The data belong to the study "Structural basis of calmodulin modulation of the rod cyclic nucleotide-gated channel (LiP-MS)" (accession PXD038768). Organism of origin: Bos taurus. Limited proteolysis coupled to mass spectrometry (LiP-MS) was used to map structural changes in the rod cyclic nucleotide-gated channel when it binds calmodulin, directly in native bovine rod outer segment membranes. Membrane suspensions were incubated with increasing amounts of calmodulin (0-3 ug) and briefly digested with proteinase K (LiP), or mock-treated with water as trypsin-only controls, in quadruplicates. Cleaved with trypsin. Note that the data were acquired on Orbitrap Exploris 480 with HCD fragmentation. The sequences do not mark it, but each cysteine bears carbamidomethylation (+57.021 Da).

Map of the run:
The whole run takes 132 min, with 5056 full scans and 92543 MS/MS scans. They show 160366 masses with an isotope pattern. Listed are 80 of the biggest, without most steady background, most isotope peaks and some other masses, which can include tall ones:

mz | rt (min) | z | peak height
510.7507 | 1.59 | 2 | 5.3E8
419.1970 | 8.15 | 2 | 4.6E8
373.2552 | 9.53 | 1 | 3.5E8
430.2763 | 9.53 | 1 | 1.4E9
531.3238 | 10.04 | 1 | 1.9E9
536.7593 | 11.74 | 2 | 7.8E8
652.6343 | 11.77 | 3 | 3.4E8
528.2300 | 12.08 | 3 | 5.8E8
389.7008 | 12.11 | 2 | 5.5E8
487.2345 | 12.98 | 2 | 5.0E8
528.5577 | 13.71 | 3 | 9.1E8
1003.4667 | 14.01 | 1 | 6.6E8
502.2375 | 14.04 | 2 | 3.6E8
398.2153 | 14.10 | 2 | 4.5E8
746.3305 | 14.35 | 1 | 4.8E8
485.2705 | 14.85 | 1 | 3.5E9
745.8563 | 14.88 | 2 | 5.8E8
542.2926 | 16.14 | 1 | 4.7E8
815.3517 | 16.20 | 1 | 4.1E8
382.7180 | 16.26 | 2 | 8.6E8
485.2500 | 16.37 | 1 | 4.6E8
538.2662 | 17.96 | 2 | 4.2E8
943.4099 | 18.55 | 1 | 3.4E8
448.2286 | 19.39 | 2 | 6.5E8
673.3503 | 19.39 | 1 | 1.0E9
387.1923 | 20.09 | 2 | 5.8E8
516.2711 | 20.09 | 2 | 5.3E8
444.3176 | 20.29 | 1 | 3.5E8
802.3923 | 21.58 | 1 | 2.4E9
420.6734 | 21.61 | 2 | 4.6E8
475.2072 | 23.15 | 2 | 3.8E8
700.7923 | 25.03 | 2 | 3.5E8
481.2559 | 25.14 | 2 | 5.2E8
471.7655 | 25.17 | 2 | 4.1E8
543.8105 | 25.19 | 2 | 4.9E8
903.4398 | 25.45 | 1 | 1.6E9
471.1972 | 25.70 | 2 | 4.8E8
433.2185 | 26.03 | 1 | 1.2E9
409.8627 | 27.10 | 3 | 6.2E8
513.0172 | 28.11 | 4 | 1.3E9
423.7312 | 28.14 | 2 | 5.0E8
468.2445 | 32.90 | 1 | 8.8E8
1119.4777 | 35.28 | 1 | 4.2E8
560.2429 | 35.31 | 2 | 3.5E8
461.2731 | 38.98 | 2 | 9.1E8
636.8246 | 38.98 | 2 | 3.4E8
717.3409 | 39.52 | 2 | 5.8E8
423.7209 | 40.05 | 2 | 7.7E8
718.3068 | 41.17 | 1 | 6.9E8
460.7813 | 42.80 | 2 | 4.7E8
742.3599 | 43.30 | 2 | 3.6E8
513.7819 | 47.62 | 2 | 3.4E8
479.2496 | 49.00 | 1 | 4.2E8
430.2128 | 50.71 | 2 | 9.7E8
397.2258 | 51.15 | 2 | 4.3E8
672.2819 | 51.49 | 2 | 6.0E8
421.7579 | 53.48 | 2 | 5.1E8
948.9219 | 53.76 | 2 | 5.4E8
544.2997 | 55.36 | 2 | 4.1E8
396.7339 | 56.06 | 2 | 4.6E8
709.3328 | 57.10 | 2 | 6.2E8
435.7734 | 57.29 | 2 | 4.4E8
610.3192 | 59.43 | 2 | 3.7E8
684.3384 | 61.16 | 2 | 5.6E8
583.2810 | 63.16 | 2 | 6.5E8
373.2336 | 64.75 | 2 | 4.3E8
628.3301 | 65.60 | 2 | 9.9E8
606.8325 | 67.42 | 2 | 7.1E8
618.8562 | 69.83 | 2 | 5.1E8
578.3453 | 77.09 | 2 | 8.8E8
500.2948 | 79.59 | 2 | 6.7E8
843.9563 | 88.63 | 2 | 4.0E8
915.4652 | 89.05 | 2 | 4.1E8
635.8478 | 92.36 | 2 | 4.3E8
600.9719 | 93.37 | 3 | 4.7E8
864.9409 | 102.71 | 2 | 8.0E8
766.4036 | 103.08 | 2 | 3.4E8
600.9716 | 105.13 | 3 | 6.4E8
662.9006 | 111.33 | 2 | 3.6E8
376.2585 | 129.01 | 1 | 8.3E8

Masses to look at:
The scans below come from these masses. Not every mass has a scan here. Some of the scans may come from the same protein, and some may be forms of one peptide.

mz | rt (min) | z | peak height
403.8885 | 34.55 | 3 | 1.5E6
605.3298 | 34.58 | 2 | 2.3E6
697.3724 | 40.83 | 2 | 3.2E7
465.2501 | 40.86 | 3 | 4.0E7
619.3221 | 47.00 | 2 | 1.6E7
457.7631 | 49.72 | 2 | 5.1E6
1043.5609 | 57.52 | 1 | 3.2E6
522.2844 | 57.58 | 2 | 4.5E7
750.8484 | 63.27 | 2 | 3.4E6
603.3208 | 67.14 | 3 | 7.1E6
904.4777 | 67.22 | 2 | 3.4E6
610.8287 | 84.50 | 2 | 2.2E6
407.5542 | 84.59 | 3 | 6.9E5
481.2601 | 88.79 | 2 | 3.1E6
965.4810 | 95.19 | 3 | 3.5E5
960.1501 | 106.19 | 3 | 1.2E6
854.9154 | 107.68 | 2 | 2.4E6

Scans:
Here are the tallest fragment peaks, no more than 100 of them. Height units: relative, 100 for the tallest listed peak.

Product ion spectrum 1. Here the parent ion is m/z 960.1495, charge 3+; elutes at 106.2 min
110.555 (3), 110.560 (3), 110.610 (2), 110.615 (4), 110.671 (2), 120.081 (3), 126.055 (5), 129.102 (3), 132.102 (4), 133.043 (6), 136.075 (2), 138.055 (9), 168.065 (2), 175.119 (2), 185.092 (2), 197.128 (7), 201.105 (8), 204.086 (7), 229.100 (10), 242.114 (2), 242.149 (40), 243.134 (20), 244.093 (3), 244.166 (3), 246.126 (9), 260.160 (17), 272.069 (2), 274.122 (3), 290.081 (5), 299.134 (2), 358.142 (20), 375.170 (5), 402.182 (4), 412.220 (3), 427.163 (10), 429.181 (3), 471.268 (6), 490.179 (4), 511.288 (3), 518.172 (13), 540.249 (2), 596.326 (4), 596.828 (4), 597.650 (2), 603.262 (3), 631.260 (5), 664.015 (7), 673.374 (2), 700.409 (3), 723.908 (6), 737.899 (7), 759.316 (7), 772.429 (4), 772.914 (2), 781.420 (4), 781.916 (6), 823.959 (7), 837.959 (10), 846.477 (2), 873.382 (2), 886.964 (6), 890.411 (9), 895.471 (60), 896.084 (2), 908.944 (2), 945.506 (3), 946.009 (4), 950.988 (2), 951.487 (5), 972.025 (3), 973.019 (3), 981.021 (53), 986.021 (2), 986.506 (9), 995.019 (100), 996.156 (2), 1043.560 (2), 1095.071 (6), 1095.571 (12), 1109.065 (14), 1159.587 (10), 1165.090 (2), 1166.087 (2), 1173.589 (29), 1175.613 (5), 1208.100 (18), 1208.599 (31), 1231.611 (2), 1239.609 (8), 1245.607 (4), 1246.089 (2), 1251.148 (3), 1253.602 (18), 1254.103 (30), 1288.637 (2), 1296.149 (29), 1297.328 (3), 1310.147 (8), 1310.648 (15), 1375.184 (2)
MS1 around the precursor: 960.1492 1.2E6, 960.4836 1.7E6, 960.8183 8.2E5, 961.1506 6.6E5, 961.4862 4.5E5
Candidate: RVQSPPPLCRPSVSIDQAPMECIQL
Reliability: 99%
Alternative assignments: none
Protein: Retinal guanylyl cyclase 1 (GUCY2D, P55203)
Fragment matches: b2-NH3 2+ at 120.081, y1 at 132.102, C(cam) immonium at 133.043, internal SP at 185.092, internal PM-CO at 201.105, internal PM at 229.100, y2-H2O at 242.149, y2-NH3 at 243.134, internal DQ at 244.093, internal LC-CO at 246.126, y2 at 260.160, internal EC-H2O at 272.069, internal LC at 274.122, internal EC at 290.081, internal PME at 358.142, internal CIQ at 402.182, internal VQSP at 412.220, internal APME at 429.181, b4 at 471.268, internal PMEC at 518.172, b10 2+ at 596.326, b10 2+ M+1 at 596.828, internal PMECI at 631.260, b13 2+ at 737.899, internal PMECIQ at 759.316, b14 2+ at 781.420, b14 2+ M+1 at 781.916, b15 2+ at 837.959, y7-NH3 at 873.382, b16-NH3 2+ at 886.964, y7 at 890.411, b16 2+ at 895.471, b17-NH3 2+ at 950.988, b17-NH3 2+ M+1 at 951.487, b18-H2O 2+ at 986.021, b18-NH3 2+ at 986.506, b18 2+ at 995.019, b20 2+ at 1109.065, b21 2+ at 1173.589, b22 2+ at 1253.602, b22 2+ M+1 at 1254.103, b23 2+ at 1310.147, b23 2+ M+1 at 1310.648

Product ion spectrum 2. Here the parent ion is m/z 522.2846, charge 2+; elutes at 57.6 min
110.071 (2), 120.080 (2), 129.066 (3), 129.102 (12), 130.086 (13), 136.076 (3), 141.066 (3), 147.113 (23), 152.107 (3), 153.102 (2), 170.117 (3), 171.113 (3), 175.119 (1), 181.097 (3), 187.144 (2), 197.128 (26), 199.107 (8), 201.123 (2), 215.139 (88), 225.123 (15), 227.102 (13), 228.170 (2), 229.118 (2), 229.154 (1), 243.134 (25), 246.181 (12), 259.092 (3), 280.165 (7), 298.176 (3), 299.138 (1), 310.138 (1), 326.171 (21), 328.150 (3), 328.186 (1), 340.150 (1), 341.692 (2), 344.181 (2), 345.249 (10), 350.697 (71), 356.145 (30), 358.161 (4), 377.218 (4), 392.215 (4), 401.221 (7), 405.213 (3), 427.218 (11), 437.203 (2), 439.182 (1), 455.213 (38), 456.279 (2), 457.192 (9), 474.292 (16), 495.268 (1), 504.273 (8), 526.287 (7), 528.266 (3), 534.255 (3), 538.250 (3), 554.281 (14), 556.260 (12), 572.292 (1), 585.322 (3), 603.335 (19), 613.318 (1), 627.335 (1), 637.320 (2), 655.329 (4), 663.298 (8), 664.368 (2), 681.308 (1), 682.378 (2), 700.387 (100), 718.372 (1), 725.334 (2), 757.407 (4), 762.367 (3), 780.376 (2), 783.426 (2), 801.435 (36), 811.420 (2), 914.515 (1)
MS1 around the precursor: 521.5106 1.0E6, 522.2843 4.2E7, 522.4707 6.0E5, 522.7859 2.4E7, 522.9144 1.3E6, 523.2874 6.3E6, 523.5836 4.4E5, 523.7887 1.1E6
Candidate: ELTPEEVVK
Reliability: 99%
Alternative assignments: none
Protein: Retinal guanylyl cyclase 1 (GUCY2D, P55203)
Fragment matches: y1-H2O at 129.102, y1-NH3 at 130.086, y1 at 147.113, internal TP-CO at 171.113, internal TP-H2O at 181.097, internal TP at 199.107, internal EV-CO at 201.123, a2 at 215.139, b2-H2O at 225.123, internal PE at 227.102, y2-H2O at 228.170, internal EV at 229.118, y2-NH3 at 229.154, b2 at 243.134, y2 at 246.181, internal EE at 259.092, internal TPE-H2O at 310.138, b3-H2O at 326.171, internal TPE at 328.150, internal EVV at 328.186, internal EEV-H2O at 340.150, y6-H2O 2+ at 341.692, b3 at 344.181, y3 at 345.249, y6 2+ at 350.697, internal PEE at 356.145, internal EEV at 358.161, y7-H2O 2+ at 392.215, y7 2+ at 401.221, internal PEEV at 455.213, y4-H2O at 456.279, internal TPEE at 457.192, y4 at 474.292, internal PEEVV at 554.281, y5-H2O at 585.322, y5 at 603.335, b6-H2O at 681.308, y6-H2O at 682.378, y6 at 700.387, b7-H2O at 780.376, y7-H2O at 783.426, y7 at 801.435, y8 at 914.515

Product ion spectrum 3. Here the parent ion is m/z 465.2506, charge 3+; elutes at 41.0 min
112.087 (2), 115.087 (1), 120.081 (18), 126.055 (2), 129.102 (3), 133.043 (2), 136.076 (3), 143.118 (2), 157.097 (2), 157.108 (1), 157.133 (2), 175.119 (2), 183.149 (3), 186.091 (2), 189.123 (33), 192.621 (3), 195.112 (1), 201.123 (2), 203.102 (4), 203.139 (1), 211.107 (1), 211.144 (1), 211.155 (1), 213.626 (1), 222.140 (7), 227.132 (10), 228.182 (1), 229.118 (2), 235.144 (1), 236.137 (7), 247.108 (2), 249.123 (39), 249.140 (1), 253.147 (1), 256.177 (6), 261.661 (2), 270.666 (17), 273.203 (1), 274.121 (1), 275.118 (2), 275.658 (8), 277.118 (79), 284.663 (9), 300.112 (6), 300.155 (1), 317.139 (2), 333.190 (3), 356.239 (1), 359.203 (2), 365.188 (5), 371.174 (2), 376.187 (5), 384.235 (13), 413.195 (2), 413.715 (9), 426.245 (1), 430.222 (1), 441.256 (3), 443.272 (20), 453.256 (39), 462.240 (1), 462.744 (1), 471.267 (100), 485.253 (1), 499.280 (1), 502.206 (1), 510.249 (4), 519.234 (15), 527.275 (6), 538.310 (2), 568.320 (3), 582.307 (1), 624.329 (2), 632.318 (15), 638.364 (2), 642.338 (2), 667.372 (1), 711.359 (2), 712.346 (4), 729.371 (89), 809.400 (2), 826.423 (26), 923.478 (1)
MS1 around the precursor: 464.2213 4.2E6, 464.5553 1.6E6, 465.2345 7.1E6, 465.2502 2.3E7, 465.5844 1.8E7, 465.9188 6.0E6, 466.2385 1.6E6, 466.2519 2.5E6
Candidate: RVQSPPPLCRPS
Reliability: 99%
Alternative assignments: none
Protein: Retinal guanylyl cyclase 1 (GUCY2D, P55203)
Fragment matches: R-NH3 immonium at 112.087, b2-NH3 2+ at 120.081, C(cam) immonium at 133.043, internal PL-CO at 183.149, b3 2+ at 192.621, internal PP at 195.112, y2 at 203.102, internal PL at 211.144, b4-H2O 2+ at 227.132, a2 at 228.182, b4 2+ at 236.137, b2 at 256.177, internal LC at 274.121, b5-H2O 2+ at 275.658, b5 2+ at 284.663, internal CR at 317.139, b6 2+ at 333.190, a3 at 356.239, y3 at 359.203, y6 2+ at 365.188, internal PLC at 371.174, b3 at 384.235, y7 2+ at 413.715, internal LCR at 430.222, a4 at 443.272, b4-H2O at 453.256, y8 2+ at 462.240, y8 2+ M+1 at 462.744, b4 at 471.267, y4-NH3 at 502.206, y4 at 519.234, internal PLCR at 527.275, b5 at 568.320, internal PPLCR at 624.329, y5 at 632.318, y6-H2O at 711.359, y6-NH3 at 712.346, y6 at 729.371, y7-NH3 at 809.400, y7 at 826.423, y8 at 923.478

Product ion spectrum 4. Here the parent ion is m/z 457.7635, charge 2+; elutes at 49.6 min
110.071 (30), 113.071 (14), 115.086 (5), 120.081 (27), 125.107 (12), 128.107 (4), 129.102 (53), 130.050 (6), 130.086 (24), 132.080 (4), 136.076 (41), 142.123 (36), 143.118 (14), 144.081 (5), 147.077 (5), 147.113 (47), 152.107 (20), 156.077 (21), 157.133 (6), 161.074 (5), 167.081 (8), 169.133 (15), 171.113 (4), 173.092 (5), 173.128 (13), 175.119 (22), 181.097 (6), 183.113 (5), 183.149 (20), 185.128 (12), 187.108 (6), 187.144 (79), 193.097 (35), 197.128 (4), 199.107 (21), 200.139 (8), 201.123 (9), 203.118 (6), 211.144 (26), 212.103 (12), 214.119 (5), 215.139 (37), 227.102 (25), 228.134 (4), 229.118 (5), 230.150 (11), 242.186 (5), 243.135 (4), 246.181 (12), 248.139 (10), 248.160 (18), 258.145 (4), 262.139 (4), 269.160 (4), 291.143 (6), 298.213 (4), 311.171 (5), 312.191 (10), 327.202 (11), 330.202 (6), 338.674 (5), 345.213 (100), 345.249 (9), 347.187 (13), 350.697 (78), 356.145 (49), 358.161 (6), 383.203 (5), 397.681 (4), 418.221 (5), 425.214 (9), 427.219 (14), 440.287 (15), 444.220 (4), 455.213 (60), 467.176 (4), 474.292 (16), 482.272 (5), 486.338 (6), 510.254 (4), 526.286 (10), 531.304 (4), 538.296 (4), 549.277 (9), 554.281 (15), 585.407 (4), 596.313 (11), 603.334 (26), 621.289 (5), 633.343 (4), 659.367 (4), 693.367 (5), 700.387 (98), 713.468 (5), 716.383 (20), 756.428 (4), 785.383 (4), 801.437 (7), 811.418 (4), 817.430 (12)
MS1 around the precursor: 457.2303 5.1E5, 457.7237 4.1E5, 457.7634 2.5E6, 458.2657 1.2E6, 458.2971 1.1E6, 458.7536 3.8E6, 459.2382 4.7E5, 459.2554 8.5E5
Against scan 2, this peptide measures about 129.04 Da lighter. Shared peaks include that scan's y1, y2, y3, y4, y5, y6, y6 2+ and y7. Moved by the same mass: scan 2's b3 to 215.139 (b2 here).
Candidate: LTPEEVVK
Reliability: 99%
Alternative assignments: none
Protein: Retinal guanylyl cyclase 1 (GUCY2D, P55203)
Fragment matches: y1-H2O at 129.102, y1-NH3 at 130.086, y1 at 147.113, a2 at 187.144, b2-H2O at 197.128, b2 at 215.139, y2 at 246.181, b3 at 312.191, y3 at 345.249, y6 2+ at 350.697, internal PEE at 356.145, internal EEV at 358.161, internal PEEV at 455.213, y4 at 474.292, internal PEEVV at 554.281, y5 at 603.334, y6 at 700.387, y7 at 801.437

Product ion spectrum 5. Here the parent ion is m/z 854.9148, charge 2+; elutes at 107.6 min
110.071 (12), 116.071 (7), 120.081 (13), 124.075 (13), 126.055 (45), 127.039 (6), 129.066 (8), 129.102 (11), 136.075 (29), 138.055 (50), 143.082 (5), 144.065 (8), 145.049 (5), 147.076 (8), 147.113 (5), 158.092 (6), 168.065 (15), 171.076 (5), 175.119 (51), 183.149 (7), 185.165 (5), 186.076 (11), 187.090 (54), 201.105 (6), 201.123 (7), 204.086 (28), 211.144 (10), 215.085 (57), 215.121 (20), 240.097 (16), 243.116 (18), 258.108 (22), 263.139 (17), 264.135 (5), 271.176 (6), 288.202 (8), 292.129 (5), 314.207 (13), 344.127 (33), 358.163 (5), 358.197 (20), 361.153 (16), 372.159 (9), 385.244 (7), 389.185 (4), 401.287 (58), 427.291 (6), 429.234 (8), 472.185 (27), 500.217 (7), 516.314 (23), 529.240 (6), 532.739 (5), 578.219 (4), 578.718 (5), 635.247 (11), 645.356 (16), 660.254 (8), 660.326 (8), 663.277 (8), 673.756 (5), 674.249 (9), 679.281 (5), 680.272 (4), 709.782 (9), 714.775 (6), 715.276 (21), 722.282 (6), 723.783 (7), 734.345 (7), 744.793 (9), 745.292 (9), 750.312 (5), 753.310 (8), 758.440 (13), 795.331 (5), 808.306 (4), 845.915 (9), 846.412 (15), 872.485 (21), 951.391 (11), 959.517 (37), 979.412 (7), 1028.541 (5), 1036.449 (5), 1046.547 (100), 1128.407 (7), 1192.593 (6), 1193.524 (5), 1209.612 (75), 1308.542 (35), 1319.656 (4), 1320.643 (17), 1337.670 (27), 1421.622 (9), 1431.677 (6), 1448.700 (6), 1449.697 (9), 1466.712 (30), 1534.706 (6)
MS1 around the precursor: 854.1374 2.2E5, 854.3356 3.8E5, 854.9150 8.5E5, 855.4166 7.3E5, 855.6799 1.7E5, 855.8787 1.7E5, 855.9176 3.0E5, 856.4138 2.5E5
Candidate: unknown

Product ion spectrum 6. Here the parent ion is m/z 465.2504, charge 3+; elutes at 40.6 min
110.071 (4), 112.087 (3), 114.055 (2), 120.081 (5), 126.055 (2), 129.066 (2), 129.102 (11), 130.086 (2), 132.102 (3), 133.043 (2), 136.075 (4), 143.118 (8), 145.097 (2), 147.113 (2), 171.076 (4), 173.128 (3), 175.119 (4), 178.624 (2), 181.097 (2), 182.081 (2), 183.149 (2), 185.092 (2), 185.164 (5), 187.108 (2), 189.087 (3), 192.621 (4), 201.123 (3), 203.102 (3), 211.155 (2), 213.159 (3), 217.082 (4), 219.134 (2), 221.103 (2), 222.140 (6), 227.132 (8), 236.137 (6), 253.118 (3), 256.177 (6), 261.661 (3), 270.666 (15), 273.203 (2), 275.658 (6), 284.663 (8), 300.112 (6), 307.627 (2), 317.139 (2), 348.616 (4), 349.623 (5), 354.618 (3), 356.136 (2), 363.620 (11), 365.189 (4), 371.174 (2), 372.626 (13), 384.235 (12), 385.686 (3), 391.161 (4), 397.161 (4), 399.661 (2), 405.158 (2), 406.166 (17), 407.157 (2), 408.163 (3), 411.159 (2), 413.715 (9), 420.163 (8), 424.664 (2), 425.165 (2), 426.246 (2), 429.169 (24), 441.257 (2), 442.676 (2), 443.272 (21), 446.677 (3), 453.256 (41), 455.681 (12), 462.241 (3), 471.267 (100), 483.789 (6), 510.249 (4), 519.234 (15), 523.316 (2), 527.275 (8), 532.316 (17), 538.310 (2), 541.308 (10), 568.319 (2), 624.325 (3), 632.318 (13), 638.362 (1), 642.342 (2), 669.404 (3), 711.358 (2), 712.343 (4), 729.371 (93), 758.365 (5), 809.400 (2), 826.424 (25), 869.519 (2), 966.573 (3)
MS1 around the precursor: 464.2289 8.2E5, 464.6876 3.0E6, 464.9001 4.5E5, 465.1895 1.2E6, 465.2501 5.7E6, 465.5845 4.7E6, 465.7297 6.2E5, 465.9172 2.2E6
Same precursor as scan 3 and at about the same time. The peaks in common include that scan's y2, y4, y5, y6, y6 2+, y7, y7 2+ and y8 2+.
Candidate: RVQSPPPLCRPS
Reliability: 99%
Alternative assignments: none
Protein: Retinal guanylyl cyclase 1 (GUCY2D, P55203)
Fragment matches: R-NH3 immonium at 112.087, b2-NH3 2+ at 120.081, C(cam) immonium at 133.043, y2-H2O at 185.092, b3 2+ at 192.621, y2 at 203.102, b4-H2O 2+ at 227.132, b4 2+ at 236.137, b2 at 256.177, b5-H2O 2+ at 275.658, b5 2+ at 284.663, internal CR at 317.139, y6 2+ at 365.189, internal PLC at 371.174, b3 at 384.235, y7 2+ at 413.715, a4 at 443.272, b4-H2O at 453.256, y8 2+ at 462.241, b4 at 471.267, y4 at 519.234, internal PLCR at 527.275, b5 at 568.319, internal PPLCR at 624.325, y5 at 632.318, y6-H2O at 711.358, y6-NH3 at 712.343, y6 at 729.371, y7-NH3 at 809.400, y7 at 826.424

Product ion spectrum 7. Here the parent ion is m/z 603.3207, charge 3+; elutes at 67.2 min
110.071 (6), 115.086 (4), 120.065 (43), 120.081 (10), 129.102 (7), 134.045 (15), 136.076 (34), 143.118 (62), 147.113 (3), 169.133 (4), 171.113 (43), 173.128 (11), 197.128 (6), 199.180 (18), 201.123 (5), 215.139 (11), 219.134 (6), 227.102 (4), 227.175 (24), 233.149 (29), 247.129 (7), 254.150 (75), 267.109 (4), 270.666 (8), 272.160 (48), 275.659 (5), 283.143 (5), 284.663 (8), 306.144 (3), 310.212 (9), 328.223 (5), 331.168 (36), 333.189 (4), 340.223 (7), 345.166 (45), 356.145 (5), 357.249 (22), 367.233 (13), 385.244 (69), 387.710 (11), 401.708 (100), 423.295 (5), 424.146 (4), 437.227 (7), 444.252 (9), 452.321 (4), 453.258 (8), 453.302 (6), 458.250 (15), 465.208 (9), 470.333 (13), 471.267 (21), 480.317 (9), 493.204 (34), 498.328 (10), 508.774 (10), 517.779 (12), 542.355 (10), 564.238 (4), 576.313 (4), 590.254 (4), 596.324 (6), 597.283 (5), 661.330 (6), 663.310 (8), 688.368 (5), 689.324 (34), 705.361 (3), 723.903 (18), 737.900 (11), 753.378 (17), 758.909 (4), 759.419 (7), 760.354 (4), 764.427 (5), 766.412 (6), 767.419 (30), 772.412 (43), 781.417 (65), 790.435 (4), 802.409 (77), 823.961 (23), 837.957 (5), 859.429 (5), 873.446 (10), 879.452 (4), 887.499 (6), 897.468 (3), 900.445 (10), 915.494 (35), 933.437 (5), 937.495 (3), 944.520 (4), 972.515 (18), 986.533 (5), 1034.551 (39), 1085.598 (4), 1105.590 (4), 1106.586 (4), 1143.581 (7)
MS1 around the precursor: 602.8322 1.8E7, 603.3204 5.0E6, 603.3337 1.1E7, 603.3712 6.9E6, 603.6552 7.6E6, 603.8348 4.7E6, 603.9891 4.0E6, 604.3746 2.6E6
Relative to scan 3, the neutral mass is about 414.21 Da heavier. The peaks in common include that scan's b4, b5 2+ and b6 2+. Moved by the same mass: scan 3's y4 to 933.437 (y8 here), y6 to 1143.581 (y10 here).
Candidate: RVQSPPPLCRPSVSID
Reliability: 90%
Alternative assignments: none
Protein: Retinal guanylyl cyclase 1 (GUCY2D, P55203)
Fragment matches: b2-NH3 2+ at 120.081, y1 at 134.045, y2 at 247.129, b5-H2O 2+ at 275.659, b5 2+ at 284.663, b6 2+ at 333.189, b4-H2O at 453.258, b4 at 471.267, b10 2+ at 596.324, b12 2+ at 688.368, b13 2+ at 737.900, b14-H2O 2+ at 772.412, b14 2+ at 781.417, b15 2+ at 837.957, y8 at 933.437, y10 at 1143.581

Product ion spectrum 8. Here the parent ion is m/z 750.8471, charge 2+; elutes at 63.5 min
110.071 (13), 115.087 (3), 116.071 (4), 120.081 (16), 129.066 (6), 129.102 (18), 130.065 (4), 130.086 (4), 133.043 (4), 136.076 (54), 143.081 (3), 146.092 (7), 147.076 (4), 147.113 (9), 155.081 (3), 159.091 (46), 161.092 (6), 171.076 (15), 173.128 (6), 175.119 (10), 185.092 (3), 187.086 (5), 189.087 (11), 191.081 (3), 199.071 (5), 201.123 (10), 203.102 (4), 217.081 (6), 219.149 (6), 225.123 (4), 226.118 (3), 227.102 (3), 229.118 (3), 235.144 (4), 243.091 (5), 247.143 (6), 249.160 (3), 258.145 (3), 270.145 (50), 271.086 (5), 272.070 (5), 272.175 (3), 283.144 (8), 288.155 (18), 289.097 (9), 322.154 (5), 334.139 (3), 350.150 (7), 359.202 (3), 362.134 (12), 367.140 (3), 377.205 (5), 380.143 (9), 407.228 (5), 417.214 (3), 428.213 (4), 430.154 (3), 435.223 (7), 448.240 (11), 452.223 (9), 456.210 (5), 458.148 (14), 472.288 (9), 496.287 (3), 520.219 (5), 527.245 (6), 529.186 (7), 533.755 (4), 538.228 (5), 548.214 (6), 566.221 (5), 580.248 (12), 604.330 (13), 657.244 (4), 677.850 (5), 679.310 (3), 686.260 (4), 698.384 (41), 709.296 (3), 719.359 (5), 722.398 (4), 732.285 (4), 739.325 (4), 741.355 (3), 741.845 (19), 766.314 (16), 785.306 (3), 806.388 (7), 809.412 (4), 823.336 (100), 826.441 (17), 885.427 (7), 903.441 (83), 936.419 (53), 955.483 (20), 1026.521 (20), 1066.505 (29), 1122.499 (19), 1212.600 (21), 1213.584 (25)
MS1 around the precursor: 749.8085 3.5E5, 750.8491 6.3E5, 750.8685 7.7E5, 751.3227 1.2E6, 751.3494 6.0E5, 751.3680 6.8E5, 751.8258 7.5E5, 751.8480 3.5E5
Candidate: QCWAEQPELRPS
Reliability: 99%
Alternative assignments: none
Protein: Retinal guanylyl cyclase 1 (GUCY2D, P55203)
Fragment matches: C(cam) immonium at 133.043, W immonium at 159.091, y2-H2O at 185.092, y2 at 203.102, b2-H2O at 271.086, b2-NH3 at 272.070, b2 at 289.097, y3 at 359.202, b3-NH3 at 458.148, y4 at 472.288, internal PELR at 496.287, b4-NH3 at 529.186, b5-H2O at 657.244, y6 at 698.384, precursor-H2O 2+ at 741.845, b6-H2O at 785.306, y7-NH3 at 809.412, y7 at 826.441, y8 at 955.483, y9 at 1026.521, y10 at 1212.600

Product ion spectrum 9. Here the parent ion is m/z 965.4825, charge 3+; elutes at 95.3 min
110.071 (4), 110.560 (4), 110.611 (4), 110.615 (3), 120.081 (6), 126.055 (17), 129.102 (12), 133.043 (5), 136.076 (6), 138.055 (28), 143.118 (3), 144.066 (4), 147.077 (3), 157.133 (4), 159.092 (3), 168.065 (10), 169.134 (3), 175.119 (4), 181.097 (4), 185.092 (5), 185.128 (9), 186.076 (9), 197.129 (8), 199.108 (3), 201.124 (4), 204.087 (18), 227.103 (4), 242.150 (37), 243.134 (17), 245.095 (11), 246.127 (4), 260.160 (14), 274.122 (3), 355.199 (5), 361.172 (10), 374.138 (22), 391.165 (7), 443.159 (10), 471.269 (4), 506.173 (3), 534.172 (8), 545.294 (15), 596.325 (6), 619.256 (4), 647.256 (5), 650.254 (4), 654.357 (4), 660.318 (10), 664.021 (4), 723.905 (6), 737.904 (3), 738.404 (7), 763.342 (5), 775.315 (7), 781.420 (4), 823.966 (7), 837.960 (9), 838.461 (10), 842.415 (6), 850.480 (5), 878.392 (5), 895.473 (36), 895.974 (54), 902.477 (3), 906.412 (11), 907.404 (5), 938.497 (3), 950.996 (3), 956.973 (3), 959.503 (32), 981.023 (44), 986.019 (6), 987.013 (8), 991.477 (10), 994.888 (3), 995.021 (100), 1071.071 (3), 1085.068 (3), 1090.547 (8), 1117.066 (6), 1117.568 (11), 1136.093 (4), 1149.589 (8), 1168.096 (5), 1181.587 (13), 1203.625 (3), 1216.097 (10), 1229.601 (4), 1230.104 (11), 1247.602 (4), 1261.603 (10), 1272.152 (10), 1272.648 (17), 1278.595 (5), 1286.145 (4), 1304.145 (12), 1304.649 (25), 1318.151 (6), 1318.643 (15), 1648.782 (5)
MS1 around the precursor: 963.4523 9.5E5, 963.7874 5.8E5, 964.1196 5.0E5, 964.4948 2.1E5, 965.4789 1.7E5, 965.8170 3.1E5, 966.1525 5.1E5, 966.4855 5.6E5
Compared with scan 1, this peptide measures about 16.00 Da heavier. Recurring here: scan 1's b4, b10 2+, b13 2+, b14 2+, b15 2+, b16 2+, b18 2+ and y2. Moved by the same mass, divided by the ion's charge: that scan's b20 2+ to 1117.066, b21 2+ to 1181.587, b22 2+ to 1261.603, b23 2+ to 1318.151, y7 to 906.412.
Candidate: RVQSPPPLCRPSVSIDQAPM[Oxidation]ECIQL
Reliability: 98%
Alternative assignments: none
Protein: Retinal guanylyl cyclase 1 (GUCY2D, P55203)
Fragment matches: b2-NH3 2+ at 120.081, C(cam) immonium at 133.043, y2-H2O at 242.150, y2-NH3 at 243.134, y2 at 260.160, internal PM[Oxidation]E at 374.138, b4 at 471.269, internal PM[Oxidation]EC at 534.172, b10 2+ at 596.325, internal PM[Oxidation]ECI at 647.256, b13 2+ at 737.904, internal PM[Oxidation]ECIQ at 775.315, b14 2+ at 781.420, b15 2+ at 837.960, b15 2+ M+1 at 838.461, b16 2+ at 895.473, b16 2+ M+1 at 895.974, y7 at 906.412, b17-NH3 2+ at 950.996, b17 2+ at 959.503, b18-H2O 2+ at 986.019, b18 2+ at 995.021, b20 2+ at 1117.066, b20 2+ M+1 at 1117.568, b21 2+ at 1181.587, y22-NH3 2+ at 1247.602, b22 2+ at 1261.603, b23 2+ at 1318.151, b23 2+ M+1 at 1318.643

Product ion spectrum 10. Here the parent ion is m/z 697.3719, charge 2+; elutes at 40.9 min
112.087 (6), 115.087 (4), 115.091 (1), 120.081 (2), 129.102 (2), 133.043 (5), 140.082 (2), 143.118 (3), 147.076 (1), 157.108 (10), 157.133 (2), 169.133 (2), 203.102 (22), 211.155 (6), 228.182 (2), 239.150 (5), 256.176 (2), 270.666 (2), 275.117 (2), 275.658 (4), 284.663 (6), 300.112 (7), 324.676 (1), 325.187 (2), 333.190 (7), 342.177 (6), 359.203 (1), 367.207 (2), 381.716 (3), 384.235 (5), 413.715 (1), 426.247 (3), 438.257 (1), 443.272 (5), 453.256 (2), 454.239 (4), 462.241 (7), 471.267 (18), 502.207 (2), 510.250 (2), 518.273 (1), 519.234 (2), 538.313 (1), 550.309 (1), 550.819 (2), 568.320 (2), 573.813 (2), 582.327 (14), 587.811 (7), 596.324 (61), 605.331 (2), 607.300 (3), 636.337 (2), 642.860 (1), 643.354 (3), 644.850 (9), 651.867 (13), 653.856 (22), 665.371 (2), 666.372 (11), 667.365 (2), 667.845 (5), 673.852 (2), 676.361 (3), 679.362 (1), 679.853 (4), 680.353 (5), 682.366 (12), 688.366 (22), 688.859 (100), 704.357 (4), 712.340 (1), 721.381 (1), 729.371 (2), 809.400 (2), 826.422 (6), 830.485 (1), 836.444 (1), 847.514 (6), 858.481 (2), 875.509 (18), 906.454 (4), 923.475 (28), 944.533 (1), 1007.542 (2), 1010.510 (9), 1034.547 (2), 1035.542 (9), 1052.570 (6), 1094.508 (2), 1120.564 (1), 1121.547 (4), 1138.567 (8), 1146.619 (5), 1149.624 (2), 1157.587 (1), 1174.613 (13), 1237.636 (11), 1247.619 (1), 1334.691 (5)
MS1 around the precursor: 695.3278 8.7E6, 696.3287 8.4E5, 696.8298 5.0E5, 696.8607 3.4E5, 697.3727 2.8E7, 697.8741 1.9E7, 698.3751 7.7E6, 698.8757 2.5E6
The same neutral mass as scan 6, at another charge and at about the same time. Shared peaks include scan 6's b4, b5, y2, y4, y6, y7, y7 2+ and y8 2+.
Candidate: RVQSPPPLCRPS
Reliability: 99%
Alternative assignments: none
Protein: Retinal guanylyl cyclase 1 (GUCY2D, P55203)
Fragment matches: R-NH3 immonium at 112.087, C(cam) immonium at 133.043, y2 at 203.102, a2 at 228.182, b2-NH3 at 239.150, b2 at 256.176, b6-NH3 2+ at 324.676, b6 2+ at 333.190, y3-NH3 at 342.177, y3 at 359.203, b3-NH3 at 367.207, b7 2+ at 381.716, b3 at 384.235, y7 2+ at 413.715, b8 2+ at 438.257, a4 at 443.272, b4-H2O at 453.256, b4-NH3 at 454.239, y8 2+ at 462.241, b4 at 471.267, y4-NH3 at 502.207, b9 2+ at 518.273, y4 at 519.234, b5-H2O at 550.309, b5 at 568.320, b10-NH3 2+ at 587.811, b10 2+ at 596.324, b11-NH3 2+ at 636.337, b11 2+ at 644.850, b6 at 665.371, precursor-H2O 2+ at 688.366, precursor-NH3 2+ at 688.859, y6-NH3 at 712.340, internal PPPLCR at 721.381, y6 at 729.371, y7-NH3 at 809.400, y7 at 826.422, a8 at 847.514, b8-NH3 at 858.481, b8 at 875.509, y8-NH3 at 906.454, y8 at 923.475, a9 at 1007.542, y9 at 1010.510, b9 at 1035.542, y10-H2O at 1120.564, y10-NH3 at 1121.547, y10 at 1138.567, b10-NH3 at 1174.613, y11 at 1237.636

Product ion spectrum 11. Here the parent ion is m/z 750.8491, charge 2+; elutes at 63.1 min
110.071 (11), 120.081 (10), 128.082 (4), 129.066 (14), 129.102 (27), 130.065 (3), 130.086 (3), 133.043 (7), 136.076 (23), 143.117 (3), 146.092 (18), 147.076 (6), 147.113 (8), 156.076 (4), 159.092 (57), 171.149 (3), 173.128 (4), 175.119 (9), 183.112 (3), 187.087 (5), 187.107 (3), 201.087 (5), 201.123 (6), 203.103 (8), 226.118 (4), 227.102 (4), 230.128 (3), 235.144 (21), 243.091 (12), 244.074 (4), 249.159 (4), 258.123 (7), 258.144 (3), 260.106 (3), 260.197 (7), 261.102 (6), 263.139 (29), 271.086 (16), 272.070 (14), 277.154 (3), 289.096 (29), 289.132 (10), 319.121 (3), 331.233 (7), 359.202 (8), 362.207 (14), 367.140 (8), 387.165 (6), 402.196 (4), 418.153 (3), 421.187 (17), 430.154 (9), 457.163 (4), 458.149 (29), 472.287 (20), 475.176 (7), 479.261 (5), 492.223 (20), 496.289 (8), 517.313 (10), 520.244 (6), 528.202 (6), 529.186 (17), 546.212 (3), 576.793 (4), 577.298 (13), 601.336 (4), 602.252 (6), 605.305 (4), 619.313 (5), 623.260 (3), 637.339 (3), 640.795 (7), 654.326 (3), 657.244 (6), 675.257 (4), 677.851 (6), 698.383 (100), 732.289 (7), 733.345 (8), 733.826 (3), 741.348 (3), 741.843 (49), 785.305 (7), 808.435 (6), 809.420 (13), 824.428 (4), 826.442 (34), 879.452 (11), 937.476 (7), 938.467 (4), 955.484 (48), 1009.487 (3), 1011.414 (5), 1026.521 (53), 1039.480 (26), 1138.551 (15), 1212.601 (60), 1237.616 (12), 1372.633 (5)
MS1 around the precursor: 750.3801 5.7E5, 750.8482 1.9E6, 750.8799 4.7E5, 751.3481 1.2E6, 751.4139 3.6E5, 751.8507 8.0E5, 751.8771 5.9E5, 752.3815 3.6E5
The same precursor as scan 8 and at about the same time. The peaks in common include that scan's y2, y3, y4, y6, y7, y8, y9 and y10.
Candidate: QCWAEQPELRPS
Reliability: 99%
Alternative assignments: none
Protein: Retinal guanylyl cyclase 1 (GUCY2D, P55203)
Fragment matches: C(cam) immonium at 133.043, W immonium at 159.092, internal AE at 201.087, y2 at 203.103, internal QP at 226.118, internal PE at 227.102, internal WA-CO at 230.128, internal WA at 258.123, a2 at 261.102, b2-H2O at 271.086, b2-NH3 at 272.070, b2 at 289.096, y3 at 359.202, internal WAE at 387.165, internal CWA at 418.153, b3-H2O at 457.163, b3-NH3 at 458.149, y4 at 472.287, b3 at 475.176, internal PELR at 496.289, b4-H2O at 528.202, b4-NH3 at 529.186, b4 at 546.212, y5 at 601.336, b10-H2O 2+ at 640.795, b5-H2O at 657.244, b5 at 675.257, y6 at 698.383, precursor-H2O 2+ at 741.843, b6-H2O at 785.305, y7-H2O at 808.435, y7-NH3 at 809.420, y7 at 826.442, y8-H2O at 937.476, y8 at 955.484, y9-NH3 at 1009.487, y9 at 1026.521, y10 at 1212.601, y11 at 1372.633

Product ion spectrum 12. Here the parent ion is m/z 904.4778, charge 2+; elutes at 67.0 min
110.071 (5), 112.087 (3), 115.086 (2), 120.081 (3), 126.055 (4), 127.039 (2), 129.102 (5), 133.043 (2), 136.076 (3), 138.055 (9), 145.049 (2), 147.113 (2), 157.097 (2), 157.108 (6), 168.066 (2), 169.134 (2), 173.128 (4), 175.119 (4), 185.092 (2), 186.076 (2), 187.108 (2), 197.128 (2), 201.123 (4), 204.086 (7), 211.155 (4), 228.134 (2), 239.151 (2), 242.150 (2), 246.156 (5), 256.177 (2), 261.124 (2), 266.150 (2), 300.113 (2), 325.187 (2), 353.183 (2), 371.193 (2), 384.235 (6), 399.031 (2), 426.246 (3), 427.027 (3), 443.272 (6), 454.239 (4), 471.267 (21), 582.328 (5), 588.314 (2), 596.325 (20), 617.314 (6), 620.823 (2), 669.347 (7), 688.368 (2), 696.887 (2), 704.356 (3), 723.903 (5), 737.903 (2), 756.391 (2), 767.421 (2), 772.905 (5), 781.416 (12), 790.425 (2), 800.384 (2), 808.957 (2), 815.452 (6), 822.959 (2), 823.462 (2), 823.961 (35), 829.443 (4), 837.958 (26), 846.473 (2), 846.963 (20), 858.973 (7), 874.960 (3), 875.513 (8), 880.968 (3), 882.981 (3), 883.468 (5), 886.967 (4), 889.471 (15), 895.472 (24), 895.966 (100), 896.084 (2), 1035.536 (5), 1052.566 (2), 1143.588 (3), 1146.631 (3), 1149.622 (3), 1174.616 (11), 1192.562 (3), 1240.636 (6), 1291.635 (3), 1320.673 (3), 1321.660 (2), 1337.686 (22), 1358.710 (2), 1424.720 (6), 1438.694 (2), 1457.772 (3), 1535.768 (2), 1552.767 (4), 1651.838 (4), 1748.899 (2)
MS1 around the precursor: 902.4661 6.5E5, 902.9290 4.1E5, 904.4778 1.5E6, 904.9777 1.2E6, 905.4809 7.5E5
Same neutral mass as scan 7, in a different charge state and at about the same time. The peaks in common include that scan's b4, b10 2+, b12 2+, b13 2+, b14 2+, b15 2+ and y10.
Candidate: RVQSPPPLCRPSVSID
Reliability: 99%
Alternative assignments: none
Protein: Retinal guanylyl cyclase 1 (GUCY2D, P55203)
Fragment matches: R-NH3 immonium at 112.087, C(cam) immonium at 133.043, internal SP-CO at 157.097, internal SI-CO at 173.128, internal SP at 185.092, internal SV at 187.108, internal SI at 201.123, internal VQ at 228.134, b2-NH3 at 239.151, b2 at 256.177, internal PSVS at 371.193, b3 at 384.235, a4 at 443.272, b4-NH3 at 454.239, b4 at 471.267, b10 2+ at 596.325, y6 at 617.314, y11 2+ at 620.823, y12 2+ at 669.347, b12 2+ at 688.368, y13-NH3 2+ at 704.356, b13 2+ at 737.903, y7-NH3 at 756.391, b14-NH3 2+ at 772.905, b14 2+ at 781.416, b15-NH3 2+ at 829.443, b15 2+ at 837.958, b8 at 875.513, precursor-H2O 2+ at 895.472, precursor-NH3 2+ at 895.966, b9 at 1035.536, y10 at 1143.588, b10-NH3 at 1174.616, y11 at 1240.636, y12-NH3 at 1320.673, y12 at 1337.686, b12-NH3 at 1358.710, y13 at 1424.720, b13-NH3 at 1457.772, y14-NH3 at 1535.768, y14 at 1552.767, y15 at 1651.838

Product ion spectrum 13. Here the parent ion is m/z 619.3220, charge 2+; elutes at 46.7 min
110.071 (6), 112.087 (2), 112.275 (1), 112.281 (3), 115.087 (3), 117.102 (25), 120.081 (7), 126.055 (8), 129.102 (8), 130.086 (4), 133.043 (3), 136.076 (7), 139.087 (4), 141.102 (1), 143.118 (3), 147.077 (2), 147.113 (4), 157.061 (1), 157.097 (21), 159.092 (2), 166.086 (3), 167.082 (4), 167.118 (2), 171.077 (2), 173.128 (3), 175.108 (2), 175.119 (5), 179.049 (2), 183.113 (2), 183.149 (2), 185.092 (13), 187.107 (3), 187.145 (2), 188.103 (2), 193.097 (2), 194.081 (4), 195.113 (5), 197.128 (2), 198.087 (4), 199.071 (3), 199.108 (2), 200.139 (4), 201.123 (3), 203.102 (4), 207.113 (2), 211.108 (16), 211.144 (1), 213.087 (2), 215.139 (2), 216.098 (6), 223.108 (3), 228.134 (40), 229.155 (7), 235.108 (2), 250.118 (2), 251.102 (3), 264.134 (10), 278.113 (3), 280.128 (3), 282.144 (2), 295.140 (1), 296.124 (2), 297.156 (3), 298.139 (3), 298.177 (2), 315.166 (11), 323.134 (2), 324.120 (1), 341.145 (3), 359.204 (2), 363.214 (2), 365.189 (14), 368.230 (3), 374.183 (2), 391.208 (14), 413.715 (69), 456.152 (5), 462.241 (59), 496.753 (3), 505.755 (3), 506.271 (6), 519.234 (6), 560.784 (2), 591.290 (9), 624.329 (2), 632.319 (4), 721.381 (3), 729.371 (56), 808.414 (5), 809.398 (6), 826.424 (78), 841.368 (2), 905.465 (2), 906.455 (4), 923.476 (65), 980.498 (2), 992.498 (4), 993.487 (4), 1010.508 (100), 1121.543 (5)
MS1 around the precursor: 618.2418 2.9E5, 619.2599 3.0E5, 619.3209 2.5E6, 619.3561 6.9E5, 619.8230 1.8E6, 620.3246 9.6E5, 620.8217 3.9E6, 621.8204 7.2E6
Relative to scan 10, this peptide measures about 156.10 Da lighter. Shared peaks include that scan's y3, y4, y6, y7, y7 2+, y8, y8 2+ and y9. Moved by the same mass: scan 10's b3 to 228.134 (b2 here), b4 to 315.166 (b3 here).
Candidate: VQSPPPLCRPS
Reliability: 99%
Alternative assignments: none
Protein: Retinal guanylyl cyclase 1 (GUCY2D, P55203)
Fragment matches: R-NH3 immonium at 112.087, C(cam) immonium at 133.043, internal PP-CO at 167.118, internal PL-CO at 183.149, y2-H2O at 185.092, internal QS-CO at 188.103, internal PP at 195.113, internal QS-H2O at 198.087, a2 at 200.139, y2 at 203.102, b2-NH3 at 211.108, internal PL at 211.144, internal QS at 216.098, b2 at 228.134, internal SPP-H2O at 264.134, internal SPP at 282.144, b3-H2O at 297.156, b3-NH3 at 298.139, b3 at 315.166, y3 at 359.204, y6 2+ at 365.189, y7 2+ at 413.715, y8 2+ at 462.241, y9-H2O 2+ at 496.753, y9 2+ at 505.755, y4 at 519.234, y10-H2O 2+ at 560.784, internal PPLCR at 624.329, y5 at 632.319, internal PPPLCR at 721.381, y6 at 729.371, y7-H2O at 808.414, y7-NH3 at 809.398, y7 at 826.424, y8-H2O at 905.465, y8-NH3 at 906.455, y8 at 923.476, y9-H2O at 992.498, y9-NH3 at 993.487, y9 at 1010.508, y10-NH3 at 1121.543

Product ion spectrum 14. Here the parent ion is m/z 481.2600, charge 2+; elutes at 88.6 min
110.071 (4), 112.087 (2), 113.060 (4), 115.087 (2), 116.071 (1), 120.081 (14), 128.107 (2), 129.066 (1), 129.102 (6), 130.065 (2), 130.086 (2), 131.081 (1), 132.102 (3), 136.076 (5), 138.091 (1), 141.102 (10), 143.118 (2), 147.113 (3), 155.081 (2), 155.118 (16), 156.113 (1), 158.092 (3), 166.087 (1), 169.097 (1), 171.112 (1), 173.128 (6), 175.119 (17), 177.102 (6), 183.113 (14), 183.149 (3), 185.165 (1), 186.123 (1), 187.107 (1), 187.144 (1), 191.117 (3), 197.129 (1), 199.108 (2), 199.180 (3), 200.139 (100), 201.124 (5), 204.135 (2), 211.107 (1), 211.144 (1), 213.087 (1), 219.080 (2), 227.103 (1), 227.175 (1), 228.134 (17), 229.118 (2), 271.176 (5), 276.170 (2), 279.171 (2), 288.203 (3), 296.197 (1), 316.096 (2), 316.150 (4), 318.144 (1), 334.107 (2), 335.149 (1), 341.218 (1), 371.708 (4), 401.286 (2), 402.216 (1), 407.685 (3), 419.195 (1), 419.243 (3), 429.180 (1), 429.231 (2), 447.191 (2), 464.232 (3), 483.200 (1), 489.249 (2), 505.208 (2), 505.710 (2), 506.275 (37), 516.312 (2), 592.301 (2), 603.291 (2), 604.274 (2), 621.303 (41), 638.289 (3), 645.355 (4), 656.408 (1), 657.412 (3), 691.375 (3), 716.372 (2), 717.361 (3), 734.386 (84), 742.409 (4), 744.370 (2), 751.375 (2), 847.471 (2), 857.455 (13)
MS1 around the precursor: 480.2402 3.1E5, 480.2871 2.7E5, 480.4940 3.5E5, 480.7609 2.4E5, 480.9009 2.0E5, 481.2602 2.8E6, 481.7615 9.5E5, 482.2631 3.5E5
Candidate: NIIDSMLR
Reliability: 99%
Alternative assignments: none
Protein: Retinal guanylyl cyclase 1 (GUCY2D, P55203) (or a close relative)
Fragment matches: R-NH3 immonium at 112.087, y1-NH3 at 158.092, y1 at 175.119, internal II-CO at 199.180, a2 at 200.139, internal ID-CO at 201.124, b2-NH3 at 211.107, internal SM at 219.080, internal II at 227.175, b2 at 228.134, internal ID at 229.118, y2-NH3 at 271.176, y2 at 288.203, internal DSM-H2O at 316.096, internal IDS at 316.150, internal DSM at 334.107, b3 at 341.218, y3-NH3 at 402.216, y3 at 419.243, internal IIDS at 429.231, internal IDSM at 447.191, y4-NH3 at 489.249, y4 at 506.275, y5-H2O at 603.291, y5-NH3 at 604.274, y5 at 621.303, y6-H2O at 716.372, y6-NH3 at 717.361, y6 at 734.386, y7 at 847.471

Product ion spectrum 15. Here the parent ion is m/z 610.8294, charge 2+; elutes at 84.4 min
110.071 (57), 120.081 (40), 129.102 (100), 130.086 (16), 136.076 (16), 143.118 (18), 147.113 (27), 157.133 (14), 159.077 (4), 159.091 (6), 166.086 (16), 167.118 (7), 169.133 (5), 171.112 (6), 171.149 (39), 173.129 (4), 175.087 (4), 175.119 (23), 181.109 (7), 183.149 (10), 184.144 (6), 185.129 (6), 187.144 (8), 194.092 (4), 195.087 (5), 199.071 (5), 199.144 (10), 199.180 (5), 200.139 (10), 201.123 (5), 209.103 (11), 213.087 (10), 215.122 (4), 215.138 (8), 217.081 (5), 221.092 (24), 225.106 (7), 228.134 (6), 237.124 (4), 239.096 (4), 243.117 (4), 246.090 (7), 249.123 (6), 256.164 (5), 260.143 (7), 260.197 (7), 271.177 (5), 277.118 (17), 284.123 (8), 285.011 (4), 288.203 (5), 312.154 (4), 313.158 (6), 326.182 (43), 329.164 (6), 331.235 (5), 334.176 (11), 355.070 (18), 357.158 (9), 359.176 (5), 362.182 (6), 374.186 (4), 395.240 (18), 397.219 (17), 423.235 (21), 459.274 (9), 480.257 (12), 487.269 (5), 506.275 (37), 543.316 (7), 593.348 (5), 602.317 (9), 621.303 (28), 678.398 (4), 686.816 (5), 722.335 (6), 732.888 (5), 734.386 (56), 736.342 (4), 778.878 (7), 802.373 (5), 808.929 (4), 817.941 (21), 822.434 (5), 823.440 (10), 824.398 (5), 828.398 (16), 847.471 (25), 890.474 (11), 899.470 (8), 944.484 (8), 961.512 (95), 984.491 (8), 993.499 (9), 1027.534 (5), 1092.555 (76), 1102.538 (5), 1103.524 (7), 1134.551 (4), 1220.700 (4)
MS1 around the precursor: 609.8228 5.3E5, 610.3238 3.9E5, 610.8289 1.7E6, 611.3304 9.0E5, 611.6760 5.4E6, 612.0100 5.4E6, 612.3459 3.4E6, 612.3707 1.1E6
Against scan 14, this peptide measures about 259.14 Da heavier. Shared peaks include that scan's y1, y2, y4, y5, y6 and y7. Shifted by that mass: scan 14's b2 to 487.269 (b4 here).
Candidate: KMNIIDSMLR
Reliability: 99%
Alternative assignments: none
Protein: Retinal guanylyl cyclase 1 (GUCY2D, P55203)
Fragment matches: y1 at 175.119, b2-NH3 at 243.117, b2 at 260.143, y2-NH3 at 271.177, y2 at 288.203, b3-NH3 at 357.158, internal MNI at 359.176, b3 at 374.186, a4 at 459.274, b4 at 487.269, y4 at 506.275, precursor-NH3 2+ at 602.317, y5 at 621.303, y6 at 734.386, y7 at 847.471, y8-NH3 at 944.484, y8 at 961.512, y9 at 1092.555

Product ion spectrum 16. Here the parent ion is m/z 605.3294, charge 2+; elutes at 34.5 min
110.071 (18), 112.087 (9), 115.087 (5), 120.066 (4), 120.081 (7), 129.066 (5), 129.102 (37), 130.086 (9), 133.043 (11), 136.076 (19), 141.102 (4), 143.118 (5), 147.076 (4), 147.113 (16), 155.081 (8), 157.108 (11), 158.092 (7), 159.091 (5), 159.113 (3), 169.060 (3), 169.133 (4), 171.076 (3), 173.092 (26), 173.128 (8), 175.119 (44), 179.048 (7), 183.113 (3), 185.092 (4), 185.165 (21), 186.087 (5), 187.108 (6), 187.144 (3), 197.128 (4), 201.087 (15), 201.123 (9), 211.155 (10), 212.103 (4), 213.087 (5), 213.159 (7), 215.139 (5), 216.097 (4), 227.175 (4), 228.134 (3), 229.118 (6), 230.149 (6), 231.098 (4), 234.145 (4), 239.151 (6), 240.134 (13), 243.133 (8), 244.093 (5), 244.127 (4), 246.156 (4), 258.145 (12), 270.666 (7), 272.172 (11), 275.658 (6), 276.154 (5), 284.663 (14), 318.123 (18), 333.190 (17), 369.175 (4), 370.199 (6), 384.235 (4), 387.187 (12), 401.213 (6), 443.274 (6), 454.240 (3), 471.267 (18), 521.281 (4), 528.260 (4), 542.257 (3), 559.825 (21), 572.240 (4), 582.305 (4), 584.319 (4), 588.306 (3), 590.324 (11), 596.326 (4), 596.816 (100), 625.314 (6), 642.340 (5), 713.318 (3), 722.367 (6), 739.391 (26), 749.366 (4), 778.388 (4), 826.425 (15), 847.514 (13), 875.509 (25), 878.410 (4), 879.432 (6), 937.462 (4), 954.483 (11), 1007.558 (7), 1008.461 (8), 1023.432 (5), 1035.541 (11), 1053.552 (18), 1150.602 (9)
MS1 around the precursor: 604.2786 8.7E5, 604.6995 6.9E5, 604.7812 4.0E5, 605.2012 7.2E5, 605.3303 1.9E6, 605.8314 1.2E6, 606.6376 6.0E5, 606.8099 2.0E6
Relative to scan 10, this peptide measures about 184.09 Da lighter. The peaks in common include that scan's b3, b4, b6 2+, b8 and b9. Shifted by that mass, divided by the ion's charge: scan 10's y3 to 175.119 (y1 here), y7 to 642.340 (y5 here), y8 to 739.391 (y6 here), y8 2+ to 370.199 (y6 2+ here), y9 to 826.425 (y7 here).
Candidate: RVQSPPPLCR
Reliability: 99%
Alternative assignments: none
Protein: Retinal guanylyl cyclase 1 (GUCY2D, P55203)
Fragment matches: R-NH3 immonium at 112.087, C(cam) immonium at 133.043, y1-H2O at 157.108, y1-NH3 at 158.092, y1 at 175.119, b2-NH3 at 239.151, b5-H2O 2+ at 275.658, b5 2+ at 284.663, y2-NH3 at 318.123, b6 2+ at 333.190, y6 2+ at 370.199, b3 at 384.235, a4 at 443.274, b4-NH3 at 454.240, b4 at 471.267, y4-NH3 at 528.260, precursor-H2O 2+ at 596.326, precursor-NH3 2+ at 596.816, y5-NH3 at 625.314, y5 at 642.340, y6-NH3 at 722.367, y6 at 739.391, y7 at 826.425, a8 at 847.514, b8 at 875.509, y8-NH3 at 937.462, y8 at 954.483, b9 at 1035.541, y9 at 1053.552

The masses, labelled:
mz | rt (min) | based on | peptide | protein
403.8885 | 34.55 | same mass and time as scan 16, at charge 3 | RVQSPPPLCR | GUCY2D
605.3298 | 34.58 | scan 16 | RVQSPPPLCR | GUCY2D
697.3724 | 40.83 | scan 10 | RVQSPPPLCRPS | GUCY2D
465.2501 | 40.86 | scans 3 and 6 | RVQSPPPLCRPS | GUCY2D
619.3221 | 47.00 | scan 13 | VQSPPPLCRPS | GUCY2D
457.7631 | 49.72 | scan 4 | LTPEEVVK | GUCY2D
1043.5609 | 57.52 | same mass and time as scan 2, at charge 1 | ELTPEEVVK | GUCY2D
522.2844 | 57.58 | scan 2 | ELTPEEVVK | GUCY2D
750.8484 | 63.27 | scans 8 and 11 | QCWAEQPELRPS | GUCY2D
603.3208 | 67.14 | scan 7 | RVQSPPPLCRPSVSID | GUCY2D
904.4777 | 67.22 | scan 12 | RVQSPPPLCRPSVSID | GUCY2D
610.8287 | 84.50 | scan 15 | KMNIIDSMLR | GUCY2D
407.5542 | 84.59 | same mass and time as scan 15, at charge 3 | KMNIIDSMLR | GUCY2D
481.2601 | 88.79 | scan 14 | NIIDSMLR | GUCY2D (or a close relative)
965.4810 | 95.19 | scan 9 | RVQSPPPLCRPSVSIDQAPM[Oxidation]ECIQL | GUCY2D
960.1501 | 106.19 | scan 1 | RVQSPPPLCRPSVSIDQAPMECIQL | GUCY2D
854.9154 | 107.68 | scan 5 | unknown | -

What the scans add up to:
- Scans 1, 2, 3, 4, 6, 7, 8, 9, 10, 11, 12, 13, 14, 15 and 16: 10 peptides of Retinal guanylyl cyclase 1 (GUCY2D, P55203). These scans cover residues 755-788, 791-802 and 818-827 of its 1110 residues. 1 of the peptides could also come from a close relative.